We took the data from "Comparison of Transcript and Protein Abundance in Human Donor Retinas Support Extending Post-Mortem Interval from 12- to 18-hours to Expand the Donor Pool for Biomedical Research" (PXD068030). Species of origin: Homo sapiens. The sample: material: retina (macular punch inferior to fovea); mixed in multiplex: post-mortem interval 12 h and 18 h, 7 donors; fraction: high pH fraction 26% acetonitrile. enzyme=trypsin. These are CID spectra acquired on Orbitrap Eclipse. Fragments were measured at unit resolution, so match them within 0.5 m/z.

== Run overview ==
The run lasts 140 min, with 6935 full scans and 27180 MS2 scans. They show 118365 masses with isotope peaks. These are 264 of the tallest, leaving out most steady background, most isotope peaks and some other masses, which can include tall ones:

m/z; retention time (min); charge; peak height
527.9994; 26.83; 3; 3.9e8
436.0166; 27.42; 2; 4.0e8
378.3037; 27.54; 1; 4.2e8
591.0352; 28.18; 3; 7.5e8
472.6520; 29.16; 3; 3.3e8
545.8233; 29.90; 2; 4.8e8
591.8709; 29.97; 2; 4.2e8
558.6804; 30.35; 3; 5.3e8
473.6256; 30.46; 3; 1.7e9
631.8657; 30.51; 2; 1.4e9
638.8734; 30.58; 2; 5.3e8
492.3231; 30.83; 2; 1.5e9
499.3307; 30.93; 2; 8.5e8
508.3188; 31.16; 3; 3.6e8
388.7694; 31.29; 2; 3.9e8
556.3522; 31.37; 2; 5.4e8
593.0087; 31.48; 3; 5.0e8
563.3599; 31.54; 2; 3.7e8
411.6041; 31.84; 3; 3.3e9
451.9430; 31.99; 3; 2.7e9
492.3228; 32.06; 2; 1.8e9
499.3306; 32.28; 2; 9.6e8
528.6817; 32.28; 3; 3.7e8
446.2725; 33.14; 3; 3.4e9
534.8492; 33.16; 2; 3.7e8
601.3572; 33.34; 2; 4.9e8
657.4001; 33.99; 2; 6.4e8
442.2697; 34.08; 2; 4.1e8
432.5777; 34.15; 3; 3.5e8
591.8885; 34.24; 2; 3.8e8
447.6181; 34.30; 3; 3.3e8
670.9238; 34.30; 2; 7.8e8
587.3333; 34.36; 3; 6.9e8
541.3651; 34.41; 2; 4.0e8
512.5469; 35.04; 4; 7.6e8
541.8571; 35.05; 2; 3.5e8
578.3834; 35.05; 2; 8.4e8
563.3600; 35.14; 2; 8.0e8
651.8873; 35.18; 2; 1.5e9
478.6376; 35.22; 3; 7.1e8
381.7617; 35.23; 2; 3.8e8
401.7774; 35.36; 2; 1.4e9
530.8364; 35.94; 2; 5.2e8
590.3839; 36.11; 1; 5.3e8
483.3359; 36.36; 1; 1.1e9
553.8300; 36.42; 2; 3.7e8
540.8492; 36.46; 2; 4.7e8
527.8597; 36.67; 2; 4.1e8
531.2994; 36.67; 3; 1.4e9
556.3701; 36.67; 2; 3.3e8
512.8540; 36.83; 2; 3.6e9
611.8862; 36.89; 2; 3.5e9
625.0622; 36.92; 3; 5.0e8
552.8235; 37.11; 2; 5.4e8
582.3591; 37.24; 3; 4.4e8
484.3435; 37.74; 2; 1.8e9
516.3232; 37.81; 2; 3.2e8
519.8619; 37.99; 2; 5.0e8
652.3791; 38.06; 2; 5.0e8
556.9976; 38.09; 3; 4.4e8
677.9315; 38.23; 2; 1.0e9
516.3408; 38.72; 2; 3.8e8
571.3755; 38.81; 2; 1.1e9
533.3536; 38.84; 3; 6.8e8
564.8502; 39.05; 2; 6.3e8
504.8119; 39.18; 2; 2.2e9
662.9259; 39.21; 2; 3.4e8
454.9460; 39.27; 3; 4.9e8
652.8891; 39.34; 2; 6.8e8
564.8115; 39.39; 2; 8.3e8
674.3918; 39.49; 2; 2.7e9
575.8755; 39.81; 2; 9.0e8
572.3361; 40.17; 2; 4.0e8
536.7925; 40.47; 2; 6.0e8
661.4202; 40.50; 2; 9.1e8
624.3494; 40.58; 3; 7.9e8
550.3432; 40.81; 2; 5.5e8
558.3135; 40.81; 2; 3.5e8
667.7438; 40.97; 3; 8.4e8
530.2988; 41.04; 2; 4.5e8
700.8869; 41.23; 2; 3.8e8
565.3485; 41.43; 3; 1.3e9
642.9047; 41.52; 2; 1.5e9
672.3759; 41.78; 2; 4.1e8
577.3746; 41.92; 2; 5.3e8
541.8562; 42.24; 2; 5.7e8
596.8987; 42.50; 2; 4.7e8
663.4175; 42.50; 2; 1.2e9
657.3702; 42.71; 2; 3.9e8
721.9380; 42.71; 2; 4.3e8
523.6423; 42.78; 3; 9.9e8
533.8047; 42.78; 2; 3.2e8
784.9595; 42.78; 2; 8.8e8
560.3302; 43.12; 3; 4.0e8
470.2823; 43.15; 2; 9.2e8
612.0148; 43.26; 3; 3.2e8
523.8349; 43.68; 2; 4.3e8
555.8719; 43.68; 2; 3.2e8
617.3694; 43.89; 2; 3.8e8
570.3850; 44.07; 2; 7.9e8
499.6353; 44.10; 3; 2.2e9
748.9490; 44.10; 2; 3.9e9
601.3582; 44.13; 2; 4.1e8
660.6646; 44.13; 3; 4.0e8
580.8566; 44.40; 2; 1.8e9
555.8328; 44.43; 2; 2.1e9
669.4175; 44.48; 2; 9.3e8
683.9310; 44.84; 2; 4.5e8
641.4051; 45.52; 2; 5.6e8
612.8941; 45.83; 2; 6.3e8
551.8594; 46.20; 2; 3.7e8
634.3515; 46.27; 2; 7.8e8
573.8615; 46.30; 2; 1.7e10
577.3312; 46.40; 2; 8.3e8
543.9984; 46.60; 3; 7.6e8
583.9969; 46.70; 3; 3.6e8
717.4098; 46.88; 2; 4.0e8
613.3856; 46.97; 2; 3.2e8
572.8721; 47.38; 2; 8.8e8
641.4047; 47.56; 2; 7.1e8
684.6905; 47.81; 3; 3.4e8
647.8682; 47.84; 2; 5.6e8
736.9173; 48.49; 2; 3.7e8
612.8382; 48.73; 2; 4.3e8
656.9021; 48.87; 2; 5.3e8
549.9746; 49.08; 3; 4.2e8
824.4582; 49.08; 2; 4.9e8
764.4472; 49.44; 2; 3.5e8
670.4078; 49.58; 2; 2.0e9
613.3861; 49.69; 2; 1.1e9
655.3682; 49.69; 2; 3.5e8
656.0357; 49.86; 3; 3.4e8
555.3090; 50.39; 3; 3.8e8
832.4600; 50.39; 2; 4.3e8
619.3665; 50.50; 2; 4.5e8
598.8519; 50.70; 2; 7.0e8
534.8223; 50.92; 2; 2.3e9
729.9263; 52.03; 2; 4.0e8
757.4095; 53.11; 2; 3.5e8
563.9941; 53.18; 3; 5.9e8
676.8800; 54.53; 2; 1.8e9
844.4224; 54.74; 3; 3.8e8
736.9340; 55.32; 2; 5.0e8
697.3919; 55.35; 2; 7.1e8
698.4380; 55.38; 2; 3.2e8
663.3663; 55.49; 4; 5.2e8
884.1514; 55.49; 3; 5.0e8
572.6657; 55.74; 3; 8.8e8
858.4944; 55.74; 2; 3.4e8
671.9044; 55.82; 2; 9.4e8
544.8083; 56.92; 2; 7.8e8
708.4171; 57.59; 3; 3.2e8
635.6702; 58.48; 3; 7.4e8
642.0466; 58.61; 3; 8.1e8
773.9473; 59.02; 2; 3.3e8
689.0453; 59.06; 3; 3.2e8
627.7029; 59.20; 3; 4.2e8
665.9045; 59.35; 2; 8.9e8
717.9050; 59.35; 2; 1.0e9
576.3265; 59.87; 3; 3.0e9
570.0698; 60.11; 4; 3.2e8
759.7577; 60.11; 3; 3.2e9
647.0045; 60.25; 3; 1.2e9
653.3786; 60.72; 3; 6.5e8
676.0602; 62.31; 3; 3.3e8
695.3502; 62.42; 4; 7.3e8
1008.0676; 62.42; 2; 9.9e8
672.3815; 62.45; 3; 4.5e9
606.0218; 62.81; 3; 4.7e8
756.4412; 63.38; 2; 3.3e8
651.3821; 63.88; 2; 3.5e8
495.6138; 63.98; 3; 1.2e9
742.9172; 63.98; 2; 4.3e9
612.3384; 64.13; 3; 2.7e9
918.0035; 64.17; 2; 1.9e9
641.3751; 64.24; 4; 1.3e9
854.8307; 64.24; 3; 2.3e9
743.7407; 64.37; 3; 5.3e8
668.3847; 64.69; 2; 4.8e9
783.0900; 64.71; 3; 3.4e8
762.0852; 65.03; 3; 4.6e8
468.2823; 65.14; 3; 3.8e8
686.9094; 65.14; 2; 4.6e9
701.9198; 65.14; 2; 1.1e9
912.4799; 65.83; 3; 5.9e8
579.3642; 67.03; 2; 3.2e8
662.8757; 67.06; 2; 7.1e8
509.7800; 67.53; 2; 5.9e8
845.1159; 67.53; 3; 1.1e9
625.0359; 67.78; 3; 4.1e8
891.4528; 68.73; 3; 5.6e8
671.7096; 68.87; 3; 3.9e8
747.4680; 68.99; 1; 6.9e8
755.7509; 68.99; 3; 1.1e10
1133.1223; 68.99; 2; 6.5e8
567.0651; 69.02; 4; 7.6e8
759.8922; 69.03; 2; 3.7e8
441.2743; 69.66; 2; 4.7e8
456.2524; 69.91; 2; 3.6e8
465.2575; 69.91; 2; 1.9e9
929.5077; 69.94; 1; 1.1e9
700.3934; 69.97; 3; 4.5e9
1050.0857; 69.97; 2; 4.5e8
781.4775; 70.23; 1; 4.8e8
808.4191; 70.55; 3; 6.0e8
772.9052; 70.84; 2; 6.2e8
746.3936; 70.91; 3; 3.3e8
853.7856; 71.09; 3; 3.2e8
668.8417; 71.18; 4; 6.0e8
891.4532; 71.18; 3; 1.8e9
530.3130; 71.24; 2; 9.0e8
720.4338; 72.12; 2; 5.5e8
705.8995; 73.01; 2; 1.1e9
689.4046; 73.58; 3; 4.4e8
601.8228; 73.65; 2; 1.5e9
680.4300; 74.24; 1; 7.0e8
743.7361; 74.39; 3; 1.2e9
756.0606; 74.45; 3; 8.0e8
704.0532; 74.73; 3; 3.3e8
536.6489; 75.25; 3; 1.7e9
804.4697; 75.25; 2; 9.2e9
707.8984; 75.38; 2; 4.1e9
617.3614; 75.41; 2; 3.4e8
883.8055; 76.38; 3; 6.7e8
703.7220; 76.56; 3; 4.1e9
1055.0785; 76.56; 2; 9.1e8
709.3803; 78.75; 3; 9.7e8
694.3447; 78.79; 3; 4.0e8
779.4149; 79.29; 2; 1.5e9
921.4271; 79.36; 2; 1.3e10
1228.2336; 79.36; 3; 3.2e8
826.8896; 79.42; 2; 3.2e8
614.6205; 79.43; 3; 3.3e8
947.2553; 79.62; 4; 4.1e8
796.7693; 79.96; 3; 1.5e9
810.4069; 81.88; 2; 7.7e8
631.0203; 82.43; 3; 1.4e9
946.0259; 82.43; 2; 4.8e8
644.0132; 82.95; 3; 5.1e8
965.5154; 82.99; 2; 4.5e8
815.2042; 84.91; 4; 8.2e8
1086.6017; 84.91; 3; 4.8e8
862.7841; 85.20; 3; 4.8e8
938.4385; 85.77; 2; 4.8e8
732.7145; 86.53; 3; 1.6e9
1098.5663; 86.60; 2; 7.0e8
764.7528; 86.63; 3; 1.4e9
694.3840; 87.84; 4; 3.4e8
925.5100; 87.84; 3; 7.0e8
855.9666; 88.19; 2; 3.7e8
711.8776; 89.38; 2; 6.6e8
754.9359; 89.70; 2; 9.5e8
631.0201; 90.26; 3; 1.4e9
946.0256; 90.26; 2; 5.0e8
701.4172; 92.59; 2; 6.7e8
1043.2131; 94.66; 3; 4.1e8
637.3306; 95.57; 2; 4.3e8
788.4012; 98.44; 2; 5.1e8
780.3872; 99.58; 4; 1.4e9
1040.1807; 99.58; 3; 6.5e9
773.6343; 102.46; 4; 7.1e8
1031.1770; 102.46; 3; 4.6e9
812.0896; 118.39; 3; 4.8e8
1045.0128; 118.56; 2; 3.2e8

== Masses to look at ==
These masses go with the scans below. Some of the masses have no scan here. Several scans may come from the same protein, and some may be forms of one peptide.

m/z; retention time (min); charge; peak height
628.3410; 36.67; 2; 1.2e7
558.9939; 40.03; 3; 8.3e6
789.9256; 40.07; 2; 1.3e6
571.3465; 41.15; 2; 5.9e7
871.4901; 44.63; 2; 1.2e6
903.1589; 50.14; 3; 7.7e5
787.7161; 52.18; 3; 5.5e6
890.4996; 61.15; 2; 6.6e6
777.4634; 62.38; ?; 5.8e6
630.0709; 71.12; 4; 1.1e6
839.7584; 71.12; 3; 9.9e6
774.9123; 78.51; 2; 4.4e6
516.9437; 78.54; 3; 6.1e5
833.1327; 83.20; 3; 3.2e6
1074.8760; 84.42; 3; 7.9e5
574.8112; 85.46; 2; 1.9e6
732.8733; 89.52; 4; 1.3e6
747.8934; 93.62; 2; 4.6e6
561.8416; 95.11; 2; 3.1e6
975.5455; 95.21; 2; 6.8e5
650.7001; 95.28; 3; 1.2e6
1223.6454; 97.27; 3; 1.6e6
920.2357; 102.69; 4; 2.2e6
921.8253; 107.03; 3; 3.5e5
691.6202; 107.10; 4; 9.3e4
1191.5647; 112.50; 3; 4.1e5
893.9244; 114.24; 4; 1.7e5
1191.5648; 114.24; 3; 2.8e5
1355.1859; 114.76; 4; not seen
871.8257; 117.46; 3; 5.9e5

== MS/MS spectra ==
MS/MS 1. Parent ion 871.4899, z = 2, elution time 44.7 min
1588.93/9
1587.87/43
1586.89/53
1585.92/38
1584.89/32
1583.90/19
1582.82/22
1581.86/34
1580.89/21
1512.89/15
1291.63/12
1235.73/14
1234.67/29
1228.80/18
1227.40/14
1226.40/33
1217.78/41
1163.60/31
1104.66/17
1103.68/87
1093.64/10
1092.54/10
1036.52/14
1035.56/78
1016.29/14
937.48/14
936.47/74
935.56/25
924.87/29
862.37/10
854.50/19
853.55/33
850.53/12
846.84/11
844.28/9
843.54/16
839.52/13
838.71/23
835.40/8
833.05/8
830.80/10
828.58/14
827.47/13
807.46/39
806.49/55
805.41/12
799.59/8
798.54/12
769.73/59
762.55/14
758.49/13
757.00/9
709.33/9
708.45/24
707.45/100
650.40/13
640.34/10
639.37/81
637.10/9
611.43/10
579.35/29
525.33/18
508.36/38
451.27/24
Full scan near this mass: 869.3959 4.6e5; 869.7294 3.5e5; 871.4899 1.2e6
Top hit: (+304.21)-GYNPAEVGAAGK(+304.21)
Probability correct: 99%
Assigned peaks: 451.27 [y1] | 508.36 [y2] | 579.35 [y3] | 650.40 [y4] | 707.45 [y5] | 806.49 [y6] | 935.56 [y7] | 1103.68 [y9] | 1217.78 [y10] | 525.33 [b2] | 639.37 [b3] | 936.47 [b6] | 1035.56 [b7] | 1092.54 [b8] | 1163.60 [b9] | 1234.67 [b10] | 1291.63 [b11] | 611.43 [a3] | 862.37 [prec-H2O++] | 640.34 [b3 M+1] | 937.48 [b6 M+1] | 1036.52 [b7 M+1] | 1104.66 [y9 M+1] | 1235.73 [b10 M+1]

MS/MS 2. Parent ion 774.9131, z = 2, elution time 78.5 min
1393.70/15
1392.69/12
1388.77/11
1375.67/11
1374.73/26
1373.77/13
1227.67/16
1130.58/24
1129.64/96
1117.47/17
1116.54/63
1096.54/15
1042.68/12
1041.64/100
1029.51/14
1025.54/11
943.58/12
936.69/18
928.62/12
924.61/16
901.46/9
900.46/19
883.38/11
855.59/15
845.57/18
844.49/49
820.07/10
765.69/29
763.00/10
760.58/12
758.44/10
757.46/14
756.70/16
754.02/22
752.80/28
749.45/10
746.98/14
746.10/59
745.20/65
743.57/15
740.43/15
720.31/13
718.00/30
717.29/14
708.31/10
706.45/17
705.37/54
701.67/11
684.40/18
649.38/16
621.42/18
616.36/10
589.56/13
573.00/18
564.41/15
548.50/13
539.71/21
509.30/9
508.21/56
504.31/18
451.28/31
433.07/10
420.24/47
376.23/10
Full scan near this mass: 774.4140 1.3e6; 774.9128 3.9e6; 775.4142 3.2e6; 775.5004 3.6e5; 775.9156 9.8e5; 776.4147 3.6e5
Top hit: (+304.21)-DPVLDVWNMR
Probability correct: 99%
Assigned peaks: 705.37 [y5] | 1129.64 [y9] | 616.36 [b3] | 844.49 [b5] | 943.58 [b6] | 1374.73 [b9] | 420.24 [y3 or b1] | 706.45 [y5 M+1] | 845.57 [b5 M+1] | 1130.58 [y9 M+1] | 1375.67 [b9 M+1]

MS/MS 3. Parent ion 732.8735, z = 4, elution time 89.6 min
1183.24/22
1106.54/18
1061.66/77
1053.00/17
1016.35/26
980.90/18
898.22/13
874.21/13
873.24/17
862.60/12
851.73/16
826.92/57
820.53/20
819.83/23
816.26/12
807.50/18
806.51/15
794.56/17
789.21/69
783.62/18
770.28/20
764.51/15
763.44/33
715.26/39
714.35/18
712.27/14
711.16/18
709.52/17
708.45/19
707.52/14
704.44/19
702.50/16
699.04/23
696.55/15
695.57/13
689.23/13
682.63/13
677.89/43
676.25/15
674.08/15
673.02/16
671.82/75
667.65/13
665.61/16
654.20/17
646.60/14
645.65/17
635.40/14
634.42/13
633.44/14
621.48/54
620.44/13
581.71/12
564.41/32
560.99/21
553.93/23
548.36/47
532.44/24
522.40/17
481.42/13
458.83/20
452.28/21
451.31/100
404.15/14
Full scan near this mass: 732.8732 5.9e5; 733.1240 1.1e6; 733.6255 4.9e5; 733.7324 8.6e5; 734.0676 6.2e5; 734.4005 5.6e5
Top hit: (+304.21)-AAGMNMEEEEELQQNLWGLK(+304.21)
Probability correct: 90%
Assigned peaks: 451.31 [y1] | 564.41 [y2] | 621.48 [y3] | 807.50 [y4] | 635.40 [b4] | 699.04 [b10++] | 763.44 [b11++] | 819.83 [b12++] | 1061.66 [b16++] | 1183.24 [b18++] | 452.28 [y1 M+1]

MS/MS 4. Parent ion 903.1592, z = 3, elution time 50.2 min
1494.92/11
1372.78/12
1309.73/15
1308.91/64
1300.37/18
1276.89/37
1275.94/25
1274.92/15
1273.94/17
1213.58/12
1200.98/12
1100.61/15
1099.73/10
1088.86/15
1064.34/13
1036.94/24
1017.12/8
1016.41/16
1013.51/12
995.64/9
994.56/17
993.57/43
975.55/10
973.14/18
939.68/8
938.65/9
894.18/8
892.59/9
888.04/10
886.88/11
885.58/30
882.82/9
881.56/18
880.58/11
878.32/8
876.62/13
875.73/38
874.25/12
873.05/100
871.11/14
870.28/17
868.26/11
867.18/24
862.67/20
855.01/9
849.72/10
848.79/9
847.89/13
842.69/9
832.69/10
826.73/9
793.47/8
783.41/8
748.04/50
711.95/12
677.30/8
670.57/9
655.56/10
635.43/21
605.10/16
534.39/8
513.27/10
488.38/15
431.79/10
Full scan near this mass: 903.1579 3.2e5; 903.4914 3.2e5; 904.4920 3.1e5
Top hit: (+304.21)-YSEVDDSLPSGGEK(+304.21)PSK(+304.21)
Probability correct: 90%
Assigned peaks: 635.43 [y3] | 534.39 [y4++] | 1494.92 [y9] | 748.04 [y9++] | 847.89 [y11++] | 783.41 [b4] | 1013.51 [b6] | 1100.61 [b7] | 1213.58 [b8] | 1036.94 [b14++]

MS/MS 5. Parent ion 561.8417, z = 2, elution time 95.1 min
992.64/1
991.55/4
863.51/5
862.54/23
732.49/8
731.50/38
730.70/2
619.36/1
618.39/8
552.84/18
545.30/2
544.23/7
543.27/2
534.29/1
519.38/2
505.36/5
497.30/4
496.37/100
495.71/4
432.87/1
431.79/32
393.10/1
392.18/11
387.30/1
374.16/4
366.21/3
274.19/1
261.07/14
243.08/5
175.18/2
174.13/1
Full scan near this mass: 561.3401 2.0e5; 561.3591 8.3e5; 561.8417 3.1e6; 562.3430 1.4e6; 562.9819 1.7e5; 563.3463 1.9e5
Top hit: (+304.21)-TVLIMEL
Probability correct: 98%
Assigned peaks: 261.07 [y2] | 392.18 [y3] | 731.50 [b4] | 862.54 [b5] | 991.55 [b6] | 243.08 [y2-H2O] | 374.16 [y3-H2O] | 618.39 [y5 or b3] | 552.84 [prec-H2O++] | 393.10 [y3 M+1] | 732.49 [b4 M+1] | 863.51 [b5 M+1] | 992.64 [b6 M+1]

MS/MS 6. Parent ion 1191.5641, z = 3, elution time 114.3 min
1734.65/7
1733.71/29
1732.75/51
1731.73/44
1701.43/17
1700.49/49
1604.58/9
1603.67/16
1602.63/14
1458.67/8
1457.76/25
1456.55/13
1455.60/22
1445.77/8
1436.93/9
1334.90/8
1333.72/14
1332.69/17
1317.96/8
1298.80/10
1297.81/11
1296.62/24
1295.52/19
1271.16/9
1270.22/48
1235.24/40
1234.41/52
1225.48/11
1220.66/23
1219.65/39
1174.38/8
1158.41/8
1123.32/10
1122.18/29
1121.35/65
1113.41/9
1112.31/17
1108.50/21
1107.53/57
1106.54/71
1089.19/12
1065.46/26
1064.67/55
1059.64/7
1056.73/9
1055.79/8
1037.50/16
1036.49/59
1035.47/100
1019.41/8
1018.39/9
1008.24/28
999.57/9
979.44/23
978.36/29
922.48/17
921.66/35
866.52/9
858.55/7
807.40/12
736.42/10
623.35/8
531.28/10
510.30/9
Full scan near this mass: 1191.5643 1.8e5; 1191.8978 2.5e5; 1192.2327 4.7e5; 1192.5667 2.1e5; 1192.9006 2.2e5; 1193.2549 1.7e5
Top hit: (+304.21)-N(+0.98)GMQGDC(+57.02)NLC(+57.02)FEPDALLLIAGGNFEDQLR
Probability correct: 85%
Competing matches: (+304.21)-NGMQGDC(+57.02)N(+0.98)LC(+57.02)FEPDALLLIAGGNFEDQLR, probability 10%
Assigned peaks (first sequence): 531.28 [y4] | 807.40 [y6] | 978.36 [y8] | 1035.47 [y9] | 1106.54 [y10] | 1219.65 [y11] | 1332.69 [y12] | 1445.77 [y13] | 921.66 [y17++] | 1059.64 [y19++] | 736.42 [b4] | 1295.52 [b9] | 1455.60 [b10] | 1602.63 [b11] | 1731.73 [b12] | 866.52 [b12++] | 1008.24 [b15++] | 1064.67 [b16++] | 1121.35 [b17++] | 1234.41 [b19++] | 1018.39 [y9-NH3] | 1036.49 [y9 M+1] | 1107.53 [y10 M+1] | 1220.66 [y11 M+1] | 1333.72 [y12 M+1] | 1456.55 [b10 M+1] | 1603.67 [b11 M+1] | 1732.75 [b12 M+1]

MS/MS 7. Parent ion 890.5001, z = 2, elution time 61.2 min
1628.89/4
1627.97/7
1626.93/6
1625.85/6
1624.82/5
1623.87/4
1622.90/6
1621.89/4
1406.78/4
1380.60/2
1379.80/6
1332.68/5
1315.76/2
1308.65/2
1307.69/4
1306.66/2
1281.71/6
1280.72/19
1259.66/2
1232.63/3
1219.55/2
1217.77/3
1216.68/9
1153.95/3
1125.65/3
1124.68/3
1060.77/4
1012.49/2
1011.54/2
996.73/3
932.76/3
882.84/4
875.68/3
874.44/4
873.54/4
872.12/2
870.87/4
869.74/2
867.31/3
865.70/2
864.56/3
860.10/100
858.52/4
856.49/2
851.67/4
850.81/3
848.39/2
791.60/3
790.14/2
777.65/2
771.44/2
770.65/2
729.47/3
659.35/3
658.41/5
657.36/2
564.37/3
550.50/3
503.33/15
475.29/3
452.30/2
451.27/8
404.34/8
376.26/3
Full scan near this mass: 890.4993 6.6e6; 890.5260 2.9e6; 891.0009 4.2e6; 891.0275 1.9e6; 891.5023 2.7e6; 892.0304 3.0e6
Top hit: no peptide assigned

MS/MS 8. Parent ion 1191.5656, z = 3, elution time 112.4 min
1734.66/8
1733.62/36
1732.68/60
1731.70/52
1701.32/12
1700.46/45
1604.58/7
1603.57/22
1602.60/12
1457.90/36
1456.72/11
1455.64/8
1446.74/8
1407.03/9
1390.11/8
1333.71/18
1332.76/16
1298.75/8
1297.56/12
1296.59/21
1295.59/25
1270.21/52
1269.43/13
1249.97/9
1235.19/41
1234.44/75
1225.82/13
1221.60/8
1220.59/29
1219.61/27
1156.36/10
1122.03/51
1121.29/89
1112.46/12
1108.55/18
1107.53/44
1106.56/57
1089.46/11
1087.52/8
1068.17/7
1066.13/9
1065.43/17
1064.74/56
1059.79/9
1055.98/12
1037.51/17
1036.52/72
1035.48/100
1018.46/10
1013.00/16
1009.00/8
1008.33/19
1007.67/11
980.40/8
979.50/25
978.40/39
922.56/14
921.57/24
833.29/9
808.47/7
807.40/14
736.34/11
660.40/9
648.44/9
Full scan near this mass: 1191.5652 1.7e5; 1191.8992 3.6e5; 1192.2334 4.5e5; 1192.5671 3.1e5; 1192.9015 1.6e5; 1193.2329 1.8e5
Same precursor as scan 6, but 2 min earlier. Recurring here: that scan's b19++, y6, y8, y9, y10, y11, y12 and y19++.
Top hit: (+304.21)-N(+0.98)GMQGDC(+57.02)NLC(+57.02)FEPDALLLIAGGNFEDQLR
Probability correct: 85%
Competing matches: (+304.21)-NGMQGDC(+57.02)N(+0.98)LC(+57.02)FEPDALLLIAGGNFEDQLR, probability 10%
Assigned peaks (first sequence): 660.40 [y5] | 807.40 [y6] | 978.40 [y8] | 1035.48 [y9] | 1106.56 [y10] | 1219.61 [y11] | 1332.76 [y12] | 1059.79 [y19++] | 736.34 [b4] | 1295.59 [b9] | 648.44 [b9++] | 1455.64 [b10] | 1602.60 [b11] | 1731.70 [b12] | 1064.74 [b16++] | 1121.29 [b17++] | 1234.44 [b19++] | 1018.46 [y9-NH3] | 1089.46 [y10-NH3] | 921.57 [y17++ or y7] | 808.47 [y6 M+1] | 979.50 [y8 M+1] | 1036.52 [y9 M+1] | 1107.53 [y10 M+1] | 1296.59 [b9 M+1] | 1732.68 [b12 M+1]

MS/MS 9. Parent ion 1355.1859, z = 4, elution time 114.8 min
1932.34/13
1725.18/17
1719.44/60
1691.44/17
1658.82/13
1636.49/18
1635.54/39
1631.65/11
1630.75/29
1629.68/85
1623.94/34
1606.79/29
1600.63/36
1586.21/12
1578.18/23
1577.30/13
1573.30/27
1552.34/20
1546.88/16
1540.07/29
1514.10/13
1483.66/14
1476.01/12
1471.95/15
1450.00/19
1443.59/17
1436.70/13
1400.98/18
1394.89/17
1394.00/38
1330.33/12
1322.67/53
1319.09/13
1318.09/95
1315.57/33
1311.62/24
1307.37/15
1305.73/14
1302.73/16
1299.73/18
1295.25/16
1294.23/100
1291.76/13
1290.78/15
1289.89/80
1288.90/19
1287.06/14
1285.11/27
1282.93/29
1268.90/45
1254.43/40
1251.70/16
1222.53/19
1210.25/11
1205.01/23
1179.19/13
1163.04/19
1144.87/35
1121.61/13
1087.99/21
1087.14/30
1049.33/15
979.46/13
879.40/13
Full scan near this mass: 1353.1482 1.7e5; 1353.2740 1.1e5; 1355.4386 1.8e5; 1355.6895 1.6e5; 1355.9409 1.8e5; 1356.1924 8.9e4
Top hit: no peptide assigned

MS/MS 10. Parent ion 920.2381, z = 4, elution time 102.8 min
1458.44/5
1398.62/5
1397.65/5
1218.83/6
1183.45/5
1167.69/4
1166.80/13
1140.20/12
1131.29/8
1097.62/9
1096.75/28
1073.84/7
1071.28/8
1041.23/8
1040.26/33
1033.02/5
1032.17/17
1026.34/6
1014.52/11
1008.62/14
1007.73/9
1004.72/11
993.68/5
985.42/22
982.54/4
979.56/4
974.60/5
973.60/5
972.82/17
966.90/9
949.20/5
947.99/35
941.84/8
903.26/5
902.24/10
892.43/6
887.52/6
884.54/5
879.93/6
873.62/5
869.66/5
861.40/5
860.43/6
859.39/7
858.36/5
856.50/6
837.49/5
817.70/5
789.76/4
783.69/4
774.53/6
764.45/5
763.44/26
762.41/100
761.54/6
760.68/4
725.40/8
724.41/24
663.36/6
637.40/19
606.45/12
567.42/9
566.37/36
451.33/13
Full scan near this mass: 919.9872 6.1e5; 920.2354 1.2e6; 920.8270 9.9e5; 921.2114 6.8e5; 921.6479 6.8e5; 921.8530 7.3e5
Top hit: (+304.21)-SEAAVPPWVDTNDEETIQQQILALSADK(+304.21) as its M+1 isotope
Probability correct: 90%
Assigned peaks: 451.33 [y1] | 566.37 [y2] | 637.40 [y3] | 724.41 [y4] | 837.49 [y5] | 1218.83 [y19++] | 1458.44 [y23++] | 663.36 [b4] | 762.41 [b5] | 859.39 [b6] | 972.82 [b15++] | 1014.52 [b16-H2O++] | 567.42 [y2 M+1] | 725.40 [y4 M+1] | 763.44 [b5 M+1]

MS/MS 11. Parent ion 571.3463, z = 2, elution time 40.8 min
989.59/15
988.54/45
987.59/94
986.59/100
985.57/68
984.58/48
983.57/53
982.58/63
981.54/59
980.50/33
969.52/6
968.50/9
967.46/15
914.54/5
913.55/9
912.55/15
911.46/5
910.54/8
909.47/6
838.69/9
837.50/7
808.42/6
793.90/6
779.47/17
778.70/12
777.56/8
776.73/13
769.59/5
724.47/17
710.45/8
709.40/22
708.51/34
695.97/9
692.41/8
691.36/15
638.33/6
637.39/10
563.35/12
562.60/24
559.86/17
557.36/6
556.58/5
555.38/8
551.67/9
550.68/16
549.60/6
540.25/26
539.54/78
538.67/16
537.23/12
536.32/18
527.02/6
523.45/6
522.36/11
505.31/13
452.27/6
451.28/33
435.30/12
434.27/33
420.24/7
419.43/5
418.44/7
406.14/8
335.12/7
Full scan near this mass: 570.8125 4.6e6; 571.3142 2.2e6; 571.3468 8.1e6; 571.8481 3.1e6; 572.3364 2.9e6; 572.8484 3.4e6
Top hit: (+304.21)-LSVSYLR
Probability correct: 90%
Assigned peaks: 451.28 [y3] | 637.39 [y5] | 724.47 [y6] | 418.44 [b1] | 505.31 [b2] | 691.36 [b4] | 967.46 [b6] | 562.60 [prec-H2O++] | 452.27 [y3 M+1] | 692.41 [b4 M+1] | 968.50 [b6 M+1]

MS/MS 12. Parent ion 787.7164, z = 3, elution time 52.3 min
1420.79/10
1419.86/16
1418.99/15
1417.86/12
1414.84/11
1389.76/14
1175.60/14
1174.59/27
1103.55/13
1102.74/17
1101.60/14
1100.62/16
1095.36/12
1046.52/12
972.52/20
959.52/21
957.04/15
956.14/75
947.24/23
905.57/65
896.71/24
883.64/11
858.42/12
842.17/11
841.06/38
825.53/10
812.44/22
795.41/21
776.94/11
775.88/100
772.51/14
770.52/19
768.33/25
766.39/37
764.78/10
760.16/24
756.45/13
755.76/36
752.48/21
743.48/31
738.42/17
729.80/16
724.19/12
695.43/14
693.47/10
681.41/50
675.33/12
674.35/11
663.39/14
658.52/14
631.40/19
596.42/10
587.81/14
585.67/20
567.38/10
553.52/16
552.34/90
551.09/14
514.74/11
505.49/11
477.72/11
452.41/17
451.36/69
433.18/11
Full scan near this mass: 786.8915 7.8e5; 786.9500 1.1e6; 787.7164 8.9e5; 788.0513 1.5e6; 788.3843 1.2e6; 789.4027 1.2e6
Top hit: (+304.21)-QYFDTSQSQC(+57.02)METK(+304.21)
Probability correct: 99%
Assigned peaks: 451.36 [y1] | 552.34 [y2] | 681.41 [y3] | 812.44 [y4] | 972.52 [y5] | 1100.62 [y6] | 658.52 [y8++] | 752.48 [y10++] | 883.64 [y12++] | 596.42 [b2] | 743.48 [b3] | 858.42 [b4] | 959.52 [b5] | 1046.52 [b6] | 1174.59 [b7] | 587.81 [b7++] | 631.40 [b8++] | 1389.76 [b9] | 695.43 [b9++] | 841.06 [b11++] | 905.57 [b12++] | 956.14 [b13++] | 663.39 [y3-H2O] | 795.41 [y4-NH3] | 766.39 [b10-H2O++] | 452.41 [y1 M+1] | 553.52 [y2 M+1] | 1175.60 [b7 M+1]

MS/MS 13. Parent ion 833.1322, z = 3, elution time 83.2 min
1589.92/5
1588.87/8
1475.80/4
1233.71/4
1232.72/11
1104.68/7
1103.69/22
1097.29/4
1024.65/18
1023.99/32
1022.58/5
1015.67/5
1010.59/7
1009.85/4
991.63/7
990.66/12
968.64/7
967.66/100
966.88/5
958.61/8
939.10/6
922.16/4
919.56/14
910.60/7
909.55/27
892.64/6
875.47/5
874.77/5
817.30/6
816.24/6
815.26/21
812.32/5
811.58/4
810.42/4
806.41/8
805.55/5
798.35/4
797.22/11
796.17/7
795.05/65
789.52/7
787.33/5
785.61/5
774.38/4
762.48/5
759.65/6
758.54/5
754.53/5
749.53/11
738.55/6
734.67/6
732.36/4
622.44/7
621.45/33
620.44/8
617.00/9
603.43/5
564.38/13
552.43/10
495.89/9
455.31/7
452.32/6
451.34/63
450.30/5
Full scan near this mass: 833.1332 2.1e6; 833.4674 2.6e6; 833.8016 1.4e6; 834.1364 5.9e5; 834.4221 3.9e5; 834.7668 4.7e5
Top hit: (+304.21)-TLGTEIAIEDQIC(+57.02)QGLK(+304.21)
Probability correct: 99%
Assigned peaks: 451.34 [y1] | 564.38 [y2] | 621.45 [y3] | 749.53 [y4] | 909.55 [y5] | 455.31 [y5++] | 1022.58 [y6] | 754.53 [y10++] | 806.41 [b5] | 919.56 [b6] | 990.66 [b7] | 495.89 [b7++] | 1103.69 [b8] | 552.43 [b8++] | 1232.72 [b9] | 617.00 [b9++] | 1475.80 [b11] | 738.55 [b11++] | 1588.87 [b12] | 795.05 [b12++] | 939.10 [b14++] | 967.66 [b15++] | 1023.99 [b16++] | 603.43 [y3-H2O] | 958.61 [b15-H2O++] | 452.32 [y1 M+1] | 622.44 [y3 M+1] | 910.60 [y5 M+1] | 991.63 [b7 M+1] | 1104.68 [b8 M+1] | 1233.71 [b9 M+1] | 1589.92 [b12 M+1]

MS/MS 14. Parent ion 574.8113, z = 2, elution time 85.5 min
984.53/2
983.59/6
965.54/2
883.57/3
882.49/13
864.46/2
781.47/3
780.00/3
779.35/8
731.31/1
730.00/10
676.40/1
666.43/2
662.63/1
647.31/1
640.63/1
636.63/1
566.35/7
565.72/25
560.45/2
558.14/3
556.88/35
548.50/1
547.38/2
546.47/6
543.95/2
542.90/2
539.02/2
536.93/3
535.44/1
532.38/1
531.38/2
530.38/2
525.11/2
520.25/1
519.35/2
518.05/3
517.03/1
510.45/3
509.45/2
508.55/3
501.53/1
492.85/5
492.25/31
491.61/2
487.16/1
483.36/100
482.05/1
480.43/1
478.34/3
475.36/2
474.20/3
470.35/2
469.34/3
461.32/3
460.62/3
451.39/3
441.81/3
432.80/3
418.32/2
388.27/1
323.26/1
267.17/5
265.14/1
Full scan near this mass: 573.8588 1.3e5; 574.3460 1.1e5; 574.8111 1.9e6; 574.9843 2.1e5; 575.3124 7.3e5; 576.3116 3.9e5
Top hit: (+304.21)-LTFDTTF
Probability correct: 98%
Assigned peaks: 267.17 [y2] | 483.36 [y4] | 418.32 [b1] | 781.47 [b4] | 882.49 [b5] | 983.59 [b6] | 965.54 [b6-H2O] | 565.72 [prec-H2O++] | 883.57 [b5 M+1] | 984.53 [b6 M+1]

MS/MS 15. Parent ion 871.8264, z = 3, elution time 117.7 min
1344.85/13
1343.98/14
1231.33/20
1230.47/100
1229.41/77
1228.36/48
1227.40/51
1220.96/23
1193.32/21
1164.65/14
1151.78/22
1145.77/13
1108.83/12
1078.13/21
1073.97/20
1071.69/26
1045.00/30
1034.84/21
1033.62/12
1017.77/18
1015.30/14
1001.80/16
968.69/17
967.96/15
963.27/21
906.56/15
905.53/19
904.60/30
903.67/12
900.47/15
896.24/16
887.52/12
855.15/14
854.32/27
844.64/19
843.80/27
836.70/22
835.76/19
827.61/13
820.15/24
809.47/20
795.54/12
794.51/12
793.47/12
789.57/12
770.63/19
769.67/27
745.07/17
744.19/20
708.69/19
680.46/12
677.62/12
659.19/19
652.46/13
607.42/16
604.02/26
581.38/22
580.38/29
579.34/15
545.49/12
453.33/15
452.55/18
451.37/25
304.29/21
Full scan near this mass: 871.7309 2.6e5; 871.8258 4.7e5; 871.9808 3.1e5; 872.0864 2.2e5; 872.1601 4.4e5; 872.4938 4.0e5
Top hit: (+304.21)-MSK(+304.21)HTDAAEEVLLEK(+304.21)
Probability correct: 60%
Assigned peaks: 451.37 [y1] | 580.38 [y2] | 1034.84 [y6] | 904.60 [b11++] | 1017.77 [b13++] | 789.57 [y4-NH3] | 887.52 [y5-H2O]

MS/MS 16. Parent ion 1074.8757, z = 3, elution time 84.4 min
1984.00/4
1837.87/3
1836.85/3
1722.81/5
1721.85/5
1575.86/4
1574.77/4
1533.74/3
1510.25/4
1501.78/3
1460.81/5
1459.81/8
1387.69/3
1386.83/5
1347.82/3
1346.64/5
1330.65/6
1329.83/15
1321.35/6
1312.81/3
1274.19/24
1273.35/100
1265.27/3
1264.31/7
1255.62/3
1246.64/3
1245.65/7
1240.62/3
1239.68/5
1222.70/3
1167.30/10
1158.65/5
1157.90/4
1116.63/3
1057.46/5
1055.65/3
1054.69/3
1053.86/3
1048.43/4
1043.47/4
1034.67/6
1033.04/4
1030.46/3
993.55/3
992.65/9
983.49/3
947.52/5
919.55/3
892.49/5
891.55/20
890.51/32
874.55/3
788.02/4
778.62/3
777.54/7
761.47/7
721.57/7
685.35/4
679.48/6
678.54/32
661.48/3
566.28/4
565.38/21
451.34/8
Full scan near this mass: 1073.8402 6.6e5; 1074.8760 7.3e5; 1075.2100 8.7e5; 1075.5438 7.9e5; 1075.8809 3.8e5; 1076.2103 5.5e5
Top hit: (+304.21)-INTQEPEETLDFDFC(+57.02)STNVINK(+304.21)
Probability correct: 99%
Assigned peaks: 451.34 [y1] | 565.38 [y2] | 678.54 [y3] | 777.54 [y4] | 891.55 [y5] | 992.65 [y6] | 1239.68 [y8] | 1501.78 [y10] | 1167.30 [y17++] | 761.47 [b4] | 890.51 [b5] | 1116.63 [b7] | 1245.65 [b8] | 1459.81 [b10] | 1574.77 [b11] | 788.02 [b11++] | 1721.85 [b12] | 1836.85 [b13] | 1984.00 [b14] | 1273.35 [b19++] | 1329.83 [b20++] | 661.48 [y3-NH3] | 874.55 [y5-NH3] | 983.49 [b14-H2O++] | 566.28 [y2 M+1] | 679.48 [y3 M+1] | 778.62 [y4 M+1] | 892.49 [y5 M+1] | 993.55 [y6 M+1] | 1240.62 [y8 M+1] | 1246.64 [b8 M+1] | 1460.81 [b10 M+1] | 1575.86 [b11 M+1] | 1722.81 [b12 M+1] | 1837.87 [b13 M+1]

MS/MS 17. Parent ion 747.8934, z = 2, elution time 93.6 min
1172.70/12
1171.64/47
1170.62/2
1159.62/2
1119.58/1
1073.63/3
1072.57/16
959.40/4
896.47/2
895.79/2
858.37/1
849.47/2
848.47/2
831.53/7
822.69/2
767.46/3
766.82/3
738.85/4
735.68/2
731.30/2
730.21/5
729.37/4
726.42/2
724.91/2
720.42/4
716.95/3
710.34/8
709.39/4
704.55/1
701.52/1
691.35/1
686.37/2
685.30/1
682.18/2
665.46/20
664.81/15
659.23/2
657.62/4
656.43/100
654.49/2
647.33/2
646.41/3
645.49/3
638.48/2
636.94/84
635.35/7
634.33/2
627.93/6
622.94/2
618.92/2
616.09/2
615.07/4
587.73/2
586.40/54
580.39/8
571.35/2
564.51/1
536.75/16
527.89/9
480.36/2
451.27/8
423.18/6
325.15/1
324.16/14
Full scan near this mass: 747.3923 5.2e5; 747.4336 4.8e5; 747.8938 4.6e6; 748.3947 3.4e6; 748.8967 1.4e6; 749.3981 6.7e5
Top hit: (+304.21)-AFYGDTLVTGF
Probability correct: 99%
Assigned peaks: 324.16 [y3] | 423.18 [y4] | 959.40 [b6] | 1072.57 [b7] | 1171.64 [b8] | 738.85 [prec-H2O++] | 1073.63 [b7 M+1] | 1172.70 [b8 M+1]

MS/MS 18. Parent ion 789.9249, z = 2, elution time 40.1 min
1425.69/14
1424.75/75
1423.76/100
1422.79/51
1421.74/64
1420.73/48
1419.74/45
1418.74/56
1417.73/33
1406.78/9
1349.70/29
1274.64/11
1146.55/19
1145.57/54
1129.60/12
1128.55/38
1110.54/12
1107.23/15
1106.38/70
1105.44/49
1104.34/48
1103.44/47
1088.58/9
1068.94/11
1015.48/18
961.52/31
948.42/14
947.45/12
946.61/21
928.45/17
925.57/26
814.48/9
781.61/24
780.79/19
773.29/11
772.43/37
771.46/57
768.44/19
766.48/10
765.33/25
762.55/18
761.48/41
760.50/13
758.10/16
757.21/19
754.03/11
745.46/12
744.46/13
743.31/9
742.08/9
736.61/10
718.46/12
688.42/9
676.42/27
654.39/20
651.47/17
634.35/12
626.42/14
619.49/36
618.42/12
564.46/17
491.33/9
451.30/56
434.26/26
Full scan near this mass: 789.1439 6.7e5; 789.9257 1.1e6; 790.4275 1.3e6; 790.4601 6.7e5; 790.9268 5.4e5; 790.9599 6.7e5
Top hit: (+304.21)-EGYC(+57.02)NSLK(+304.21)
Probability correct: 99%
Assigned peaks: 451.30 [y1] | 564.46 [y2] | 651.47 [y3] | 765.33 [y4] | 925.57 [y5] | 1088.58 [y6] | 1145.57 [y7] | 434.26 [b1] | 491.33 [b2] | 654.39 [b3] | 814.48 [b4] | 928.45 [b5] | 1015.48 [b6] | 1128.55 [b7] | 1110.54 [b7-H2O] | 626.42 [a3] | 780.79 [prec-H2O++] | 766.48 [y4 M+1] | 1129.60 [b7 M+1] | 1146.55 [y7 M+1]

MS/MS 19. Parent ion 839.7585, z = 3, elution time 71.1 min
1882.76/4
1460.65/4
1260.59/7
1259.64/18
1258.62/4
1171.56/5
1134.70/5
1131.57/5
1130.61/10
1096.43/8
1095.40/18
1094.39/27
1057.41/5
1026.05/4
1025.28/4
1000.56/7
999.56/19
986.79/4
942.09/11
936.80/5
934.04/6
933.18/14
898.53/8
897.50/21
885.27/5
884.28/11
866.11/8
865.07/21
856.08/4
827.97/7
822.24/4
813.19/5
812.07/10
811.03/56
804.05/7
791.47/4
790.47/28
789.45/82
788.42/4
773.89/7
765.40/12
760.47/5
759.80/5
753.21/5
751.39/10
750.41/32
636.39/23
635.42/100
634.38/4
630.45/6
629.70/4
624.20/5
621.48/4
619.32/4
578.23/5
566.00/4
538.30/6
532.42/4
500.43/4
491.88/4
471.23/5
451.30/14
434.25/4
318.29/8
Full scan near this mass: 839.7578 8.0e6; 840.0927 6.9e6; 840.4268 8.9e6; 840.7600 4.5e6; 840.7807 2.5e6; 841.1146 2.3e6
Top hit: (+304.21)-EANGLPIMESNC(+57.02)FDPSK(+304.21)
Probability correct: 99%
Assigned peaks: 451.30 [y1] | 538.30 [y2] | 635.42 [y3] | 318.29 [y3++] | 750.41 [y4] | 897.50 [y5] | 1057.41 [y6] | 1171.56 [y7] | 1258.62 [y8] | 629.70 [y8++] | 759.80 [y10++] | 865.07 [y12++] | 434.25 [b1] | 619.32 [b3] | 789.45 [b5] | 999.56 [b7] | 1130.61 [b8] | 566.00 [b8++] | 1259.64 [b9] | 1460.65 [b11] | 811.03 [b12++] | 884.28 [b13++] | 1882.76 [b14] | 942.09 [b14++] | 856.08 [y12-H2O++] | 933.18 [b14-H2O++] | 636.39 [y3 M+1] | 751.39 [y4 M+1] | 790.47 [b5 M+1] | 898.53 [y5 M+1] | 1000.56 [b7 M+1] | 1131.57 [b8 M+1] | 1260.59 [b9 M+1]

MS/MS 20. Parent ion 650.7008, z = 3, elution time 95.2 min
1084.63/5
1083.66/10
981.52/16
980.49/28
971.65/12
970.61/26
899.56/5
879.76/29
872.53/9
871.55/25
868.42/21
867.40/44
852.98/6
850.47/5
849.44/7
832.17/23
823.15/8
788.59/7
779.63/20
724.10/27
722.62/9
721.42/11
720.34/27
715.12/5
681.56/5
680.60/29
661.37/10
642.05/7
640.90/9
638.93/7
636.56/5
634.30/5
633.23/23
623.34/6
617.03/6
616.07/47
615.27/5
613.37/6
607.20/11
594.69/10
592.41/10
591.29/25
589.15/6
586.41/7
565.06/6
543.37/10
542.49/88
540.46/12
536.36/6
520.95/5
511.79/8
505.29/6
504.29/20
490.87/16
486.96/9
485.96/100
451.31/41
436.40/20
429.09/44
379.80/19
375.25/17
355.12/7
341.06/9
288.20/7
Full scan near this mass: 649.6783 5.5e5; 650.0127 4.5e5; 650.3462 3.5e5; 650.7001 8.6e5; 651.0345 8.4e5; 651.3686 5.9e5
Top hit: (+304.21)-LQDPLVLFESESLR
Probability correct: 99%
Assigned peaks: 288.20 [y2] | 375.25 [y3] | 504.29 [y4] | 591.29 [y5] | 720.34 [y6] | 867.40 [y7] | 980.49 [y8] | 490.87 [y8++] | 540.46 [y9++] | 661.37 [b3] | 871.55 [b5] | 436.40 [b5++] | 970.61 [b6] | 485.96 [b6++] | 1083.66 [b7] | 542.49 [b7++] | 616.07 [b8++] | 680.60 [b9++] | 724.10 [b10++] | 788.59 [b11++] | 832.17 [b12++] | 849.44 [y7-H2O] | 779.63 [b11-H2O++] | 505.29 [y4 M+1] | 592.41 [y5 M+1] | 721.42 [y6 M+1] | 868.42 [y7 M+1] | 872.53 [b5 M+1] | 971.65 [b6 M+1] | 981.52 [y8 M+1] | 1084.63 [b7 M+1]

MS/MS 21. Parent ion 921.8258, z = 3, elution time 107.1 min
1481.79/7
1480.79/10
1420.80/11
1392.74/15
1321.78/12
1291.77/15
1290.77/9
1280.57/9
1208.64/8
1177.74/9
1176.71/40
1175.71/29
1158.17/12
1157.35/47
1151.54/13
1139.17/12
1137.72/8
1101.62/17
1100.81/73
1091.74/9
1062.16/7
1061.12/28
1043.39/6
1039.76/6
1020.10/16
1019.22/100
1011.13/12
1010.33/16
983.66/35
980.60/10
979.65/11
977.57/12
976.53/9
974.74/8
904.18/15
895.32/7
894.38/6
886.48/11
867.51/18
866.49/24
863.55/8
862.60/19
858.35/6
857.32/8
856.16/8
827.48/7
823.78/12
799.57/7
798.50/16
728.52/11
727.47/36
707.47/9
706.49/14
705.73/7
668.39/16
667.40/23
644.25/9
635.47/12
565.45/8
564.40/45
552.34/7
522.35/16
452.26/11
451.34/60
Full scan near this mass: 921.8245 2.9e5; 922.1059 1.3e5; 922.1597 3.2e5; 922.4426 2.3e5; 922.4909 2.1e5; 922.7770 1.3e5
Top hit: (+304.21)-TDLEM(+15.99)QIESLNEELAYLK(+304.21)
Probability correct: 90%
Assigned peaks: 451.34 [y1] | 564.40 [y2] | 727.47 [y3] | 798.50 [y4] | 1151.54 [b7] | 1280.57 [b8] | 1480.79 [b10] | 862.60 [b12++] | 983.66 [b14++] | 1019.22 [b15++] | 1100.81 [b16++] | 1157.35 [b17++] | 1091.74 [b16-H2O++] | 452.26 [y1 M+1] | 565.45 [y2 M+1] | 728.52 [y3 M+1] | 799.57 [y4 M+1] | 1481.79 [b10 M+1]

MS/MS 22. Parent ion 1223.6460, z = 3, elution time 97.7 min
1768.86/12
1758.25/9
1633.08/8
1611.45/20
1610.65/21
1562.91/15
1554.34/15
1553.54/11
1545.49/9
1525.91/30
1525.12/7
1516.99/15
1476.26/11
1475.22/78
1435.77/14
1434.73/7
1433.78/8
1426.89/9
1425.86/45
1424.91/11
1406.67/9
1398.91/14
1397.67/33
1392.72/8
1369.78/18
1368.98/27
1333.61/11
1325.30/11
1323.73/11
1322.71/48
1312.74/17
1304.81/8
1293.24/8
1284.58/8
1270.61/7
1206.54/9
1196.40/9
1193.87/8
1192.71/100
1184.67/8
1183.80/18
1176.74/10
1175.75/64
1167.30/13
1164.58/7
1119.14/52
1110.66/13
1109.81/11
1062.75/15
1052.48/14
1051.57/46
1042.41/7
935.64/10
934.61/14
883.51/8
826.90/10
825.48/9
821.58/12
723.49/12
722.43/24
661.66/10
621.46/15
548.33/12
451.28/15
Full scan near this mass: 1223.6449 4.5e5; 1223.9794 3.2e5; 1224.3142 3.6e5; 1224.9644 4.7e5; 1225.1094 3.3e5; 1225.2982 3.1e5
Top hit: (+304.21)-QFAPIHAEAPEFMEM(+15.99)SVEQEILVTGIK(+304.21)
Probability correct: 45%
Competing matches: (+304.21)-QFAPIHAEAPEFM(+15.99)EMSVEQEILVTGIK(+304.21), probability 30%; (+304.21)-QFAP(+15.99)IHAEAPEFMEMSVEQEILVTGIK(+304.21), probability 10%
Assigned peaks (first sequence): 451.28 [y1] | 621.46 [y3] | 722.43 [y4] | 821.58 [y5] | 934.61 [y6] | 1304.81 [y9] | 1433.78 [y10] | 1545.49 [y25++] | 1424.91 [b22++] | 1525.12 [b24++] | 1553.54 [b25++] | 1051.57 [b7-H2O] | 1109.81 [b17-H2O++] | 723.49 [y4 M+1] | 935.64 [y6 M+1] | 1052.48 [b7-H2O M+1] | 1434.73 [y10 M+1]

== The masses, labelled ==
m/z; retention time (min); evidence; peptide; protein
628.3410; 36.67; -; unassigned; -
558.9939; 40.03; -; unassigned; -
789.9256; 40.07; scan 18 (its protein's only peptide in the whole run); (+304.21)-EGYC(+57.02)NSLK(+304.21); COA5 (rests on one peptide)
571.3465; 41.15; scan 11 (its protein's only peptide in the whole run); (+304.21)-LSVSYLR; AHRR (or a close relative) (rests on one peptide)
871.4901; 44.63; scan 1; (+304.21)-GYNPAEVGAAGK(+304.21); EIF2B5
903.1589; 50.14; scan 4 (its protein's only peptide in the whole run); (+304.21)-YSEVDDSLPSGGEK(+304.21)PSK(+304.21); CTDSPL2 (rests on one peptide)
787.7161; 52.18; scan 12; (+304.21)-QYFDTSQSQC(+57.02)METK(+304.21); SLC39A12
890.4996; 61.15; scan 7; unassigned; -
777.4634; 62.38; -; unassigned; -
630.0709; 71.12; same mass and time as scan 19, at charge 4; (+304.21)-EANGLPIMESNC(+57.02)FDPSK(+304.21); NDUFB11
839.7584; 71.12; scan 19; (+304.21)-EANGLPIMESNC(+57.02)FDPSK(+304.21); NDUFB11
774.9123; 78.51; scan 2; (+304.21)-DPVLDVWNMR; NDUFB11
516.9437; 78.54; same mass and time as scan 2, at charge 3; (+304.21)-DPVLDVWNMR; NDUFB11
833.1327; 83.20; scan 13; (+304.21)-TLGTEIAIEDQIC(+57.02)QGLK(+304.21); VDAC2
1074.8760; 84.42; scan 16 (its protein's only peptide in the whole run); (+304.21)-INTQEPEETLDFDFC(+57.02)STNVINK(+304.21); RAD1 (rests on one peptide)
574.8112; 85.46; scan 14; (+304.21)-LTFDTTF; VDAC2
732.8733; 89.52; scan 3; (+304.21)-AAGMNMEEEEELQQNLWGLK(+304.21); EIF2B5
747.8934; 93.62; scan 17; (+304.21)-AFYGDTLVTGF; MCCC2
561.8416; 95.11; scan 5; (+304.21)-TVLIMEL; ATP5F1B
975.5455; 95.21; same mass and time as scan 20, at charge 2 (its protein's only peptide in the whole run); (+304.21)-LQDPLVLFESESLR; HPS5 (rests on one peptide)
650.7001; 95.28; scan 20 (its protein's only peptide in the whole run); (+304.21)-LQDPLVLFESESLR; HPS5 (rests on one peptide)
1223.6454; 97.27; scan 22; (+304.21)-QFAPIHAEAPEFMEM(+15.99)SVEQEILVTGIK(+304.21) (site uncertain); ATP5F1B
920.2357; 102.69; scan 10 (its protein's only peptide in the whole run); (+304.21)-SEAAVPPWVDTNDEETIQQQILALSADK(+304.21) as its M+1 isotope; SYAP1 (rests on one peptide)
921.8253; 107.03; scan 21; (+304.21)-TDLEM(+15.99)QIESLNEELAYLK(+304.21); -
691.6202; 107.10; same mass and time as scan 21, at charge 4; (+304.21)-TDLEM(+15.99)QIESLNEELAYLK(+304.21); -
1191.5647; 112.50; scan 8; (+304.21)-N(+0.98)GMQGDC(+57.02)NLC(+57.02)FEPDALLLIAGGNFEDQLR (site uncertain); SLC39A12
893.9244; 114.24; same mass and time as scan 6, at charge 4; (+304.21)-N(+0.98)GMQGDC(+57.02)NLC(+57.02)FEPDALLLIAGGNFEDQLR (site uncertain); SLC39A12
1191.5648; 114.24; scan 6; (+304.21)-N(+0.98)GMQGDC(+57.02)NLC(+57.02)FEPDALLLIAGGNFEDQLR (site uncertain); SLC39A12
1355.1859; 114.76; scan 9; unassigned; -
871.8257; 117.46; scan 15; (+304.21)-MSK(+304.21)HTDAAEEVLLEK(+304.21) (uncertain); -

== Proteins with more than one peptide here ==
- Scans 1 and 3: 2 peptides of Translation initiation factor eIF2B subunit epsilon (EIF2B5, Q13144). These scans cover residues 482-493 and 499-518 of its 721 residues.
- Scans 2 and 19: 2 peptides of NADH dehydrogenase [ubiquinone] 1 beta subcomplex subunit 11, mitochondrial (NDUFB11, Q9NX14). These scans cover residues 79-88 and 130-146 of its 153 residues.
- Scans 5 and 22: 2 peptides of ATP synthase F(1) complex subunit beta, mitochondrial (ATP5F1B, P06576). These scans cover residues 162-188 and 213-219 of its 529 residues.
- Scans 6, 8 and 12: 2 peptides of Zinc transporter ZIP12 (SLC39A12, Q504Y0). These scans cover residues 79-107 and 173-186 of its 691 residues.
- Scans 13 and 14: 2 peptides of Non-selective voltage-gated ion channel VDAC2 (VDAC2, P45880). These scans cover residues 91-114 of its 294 residues.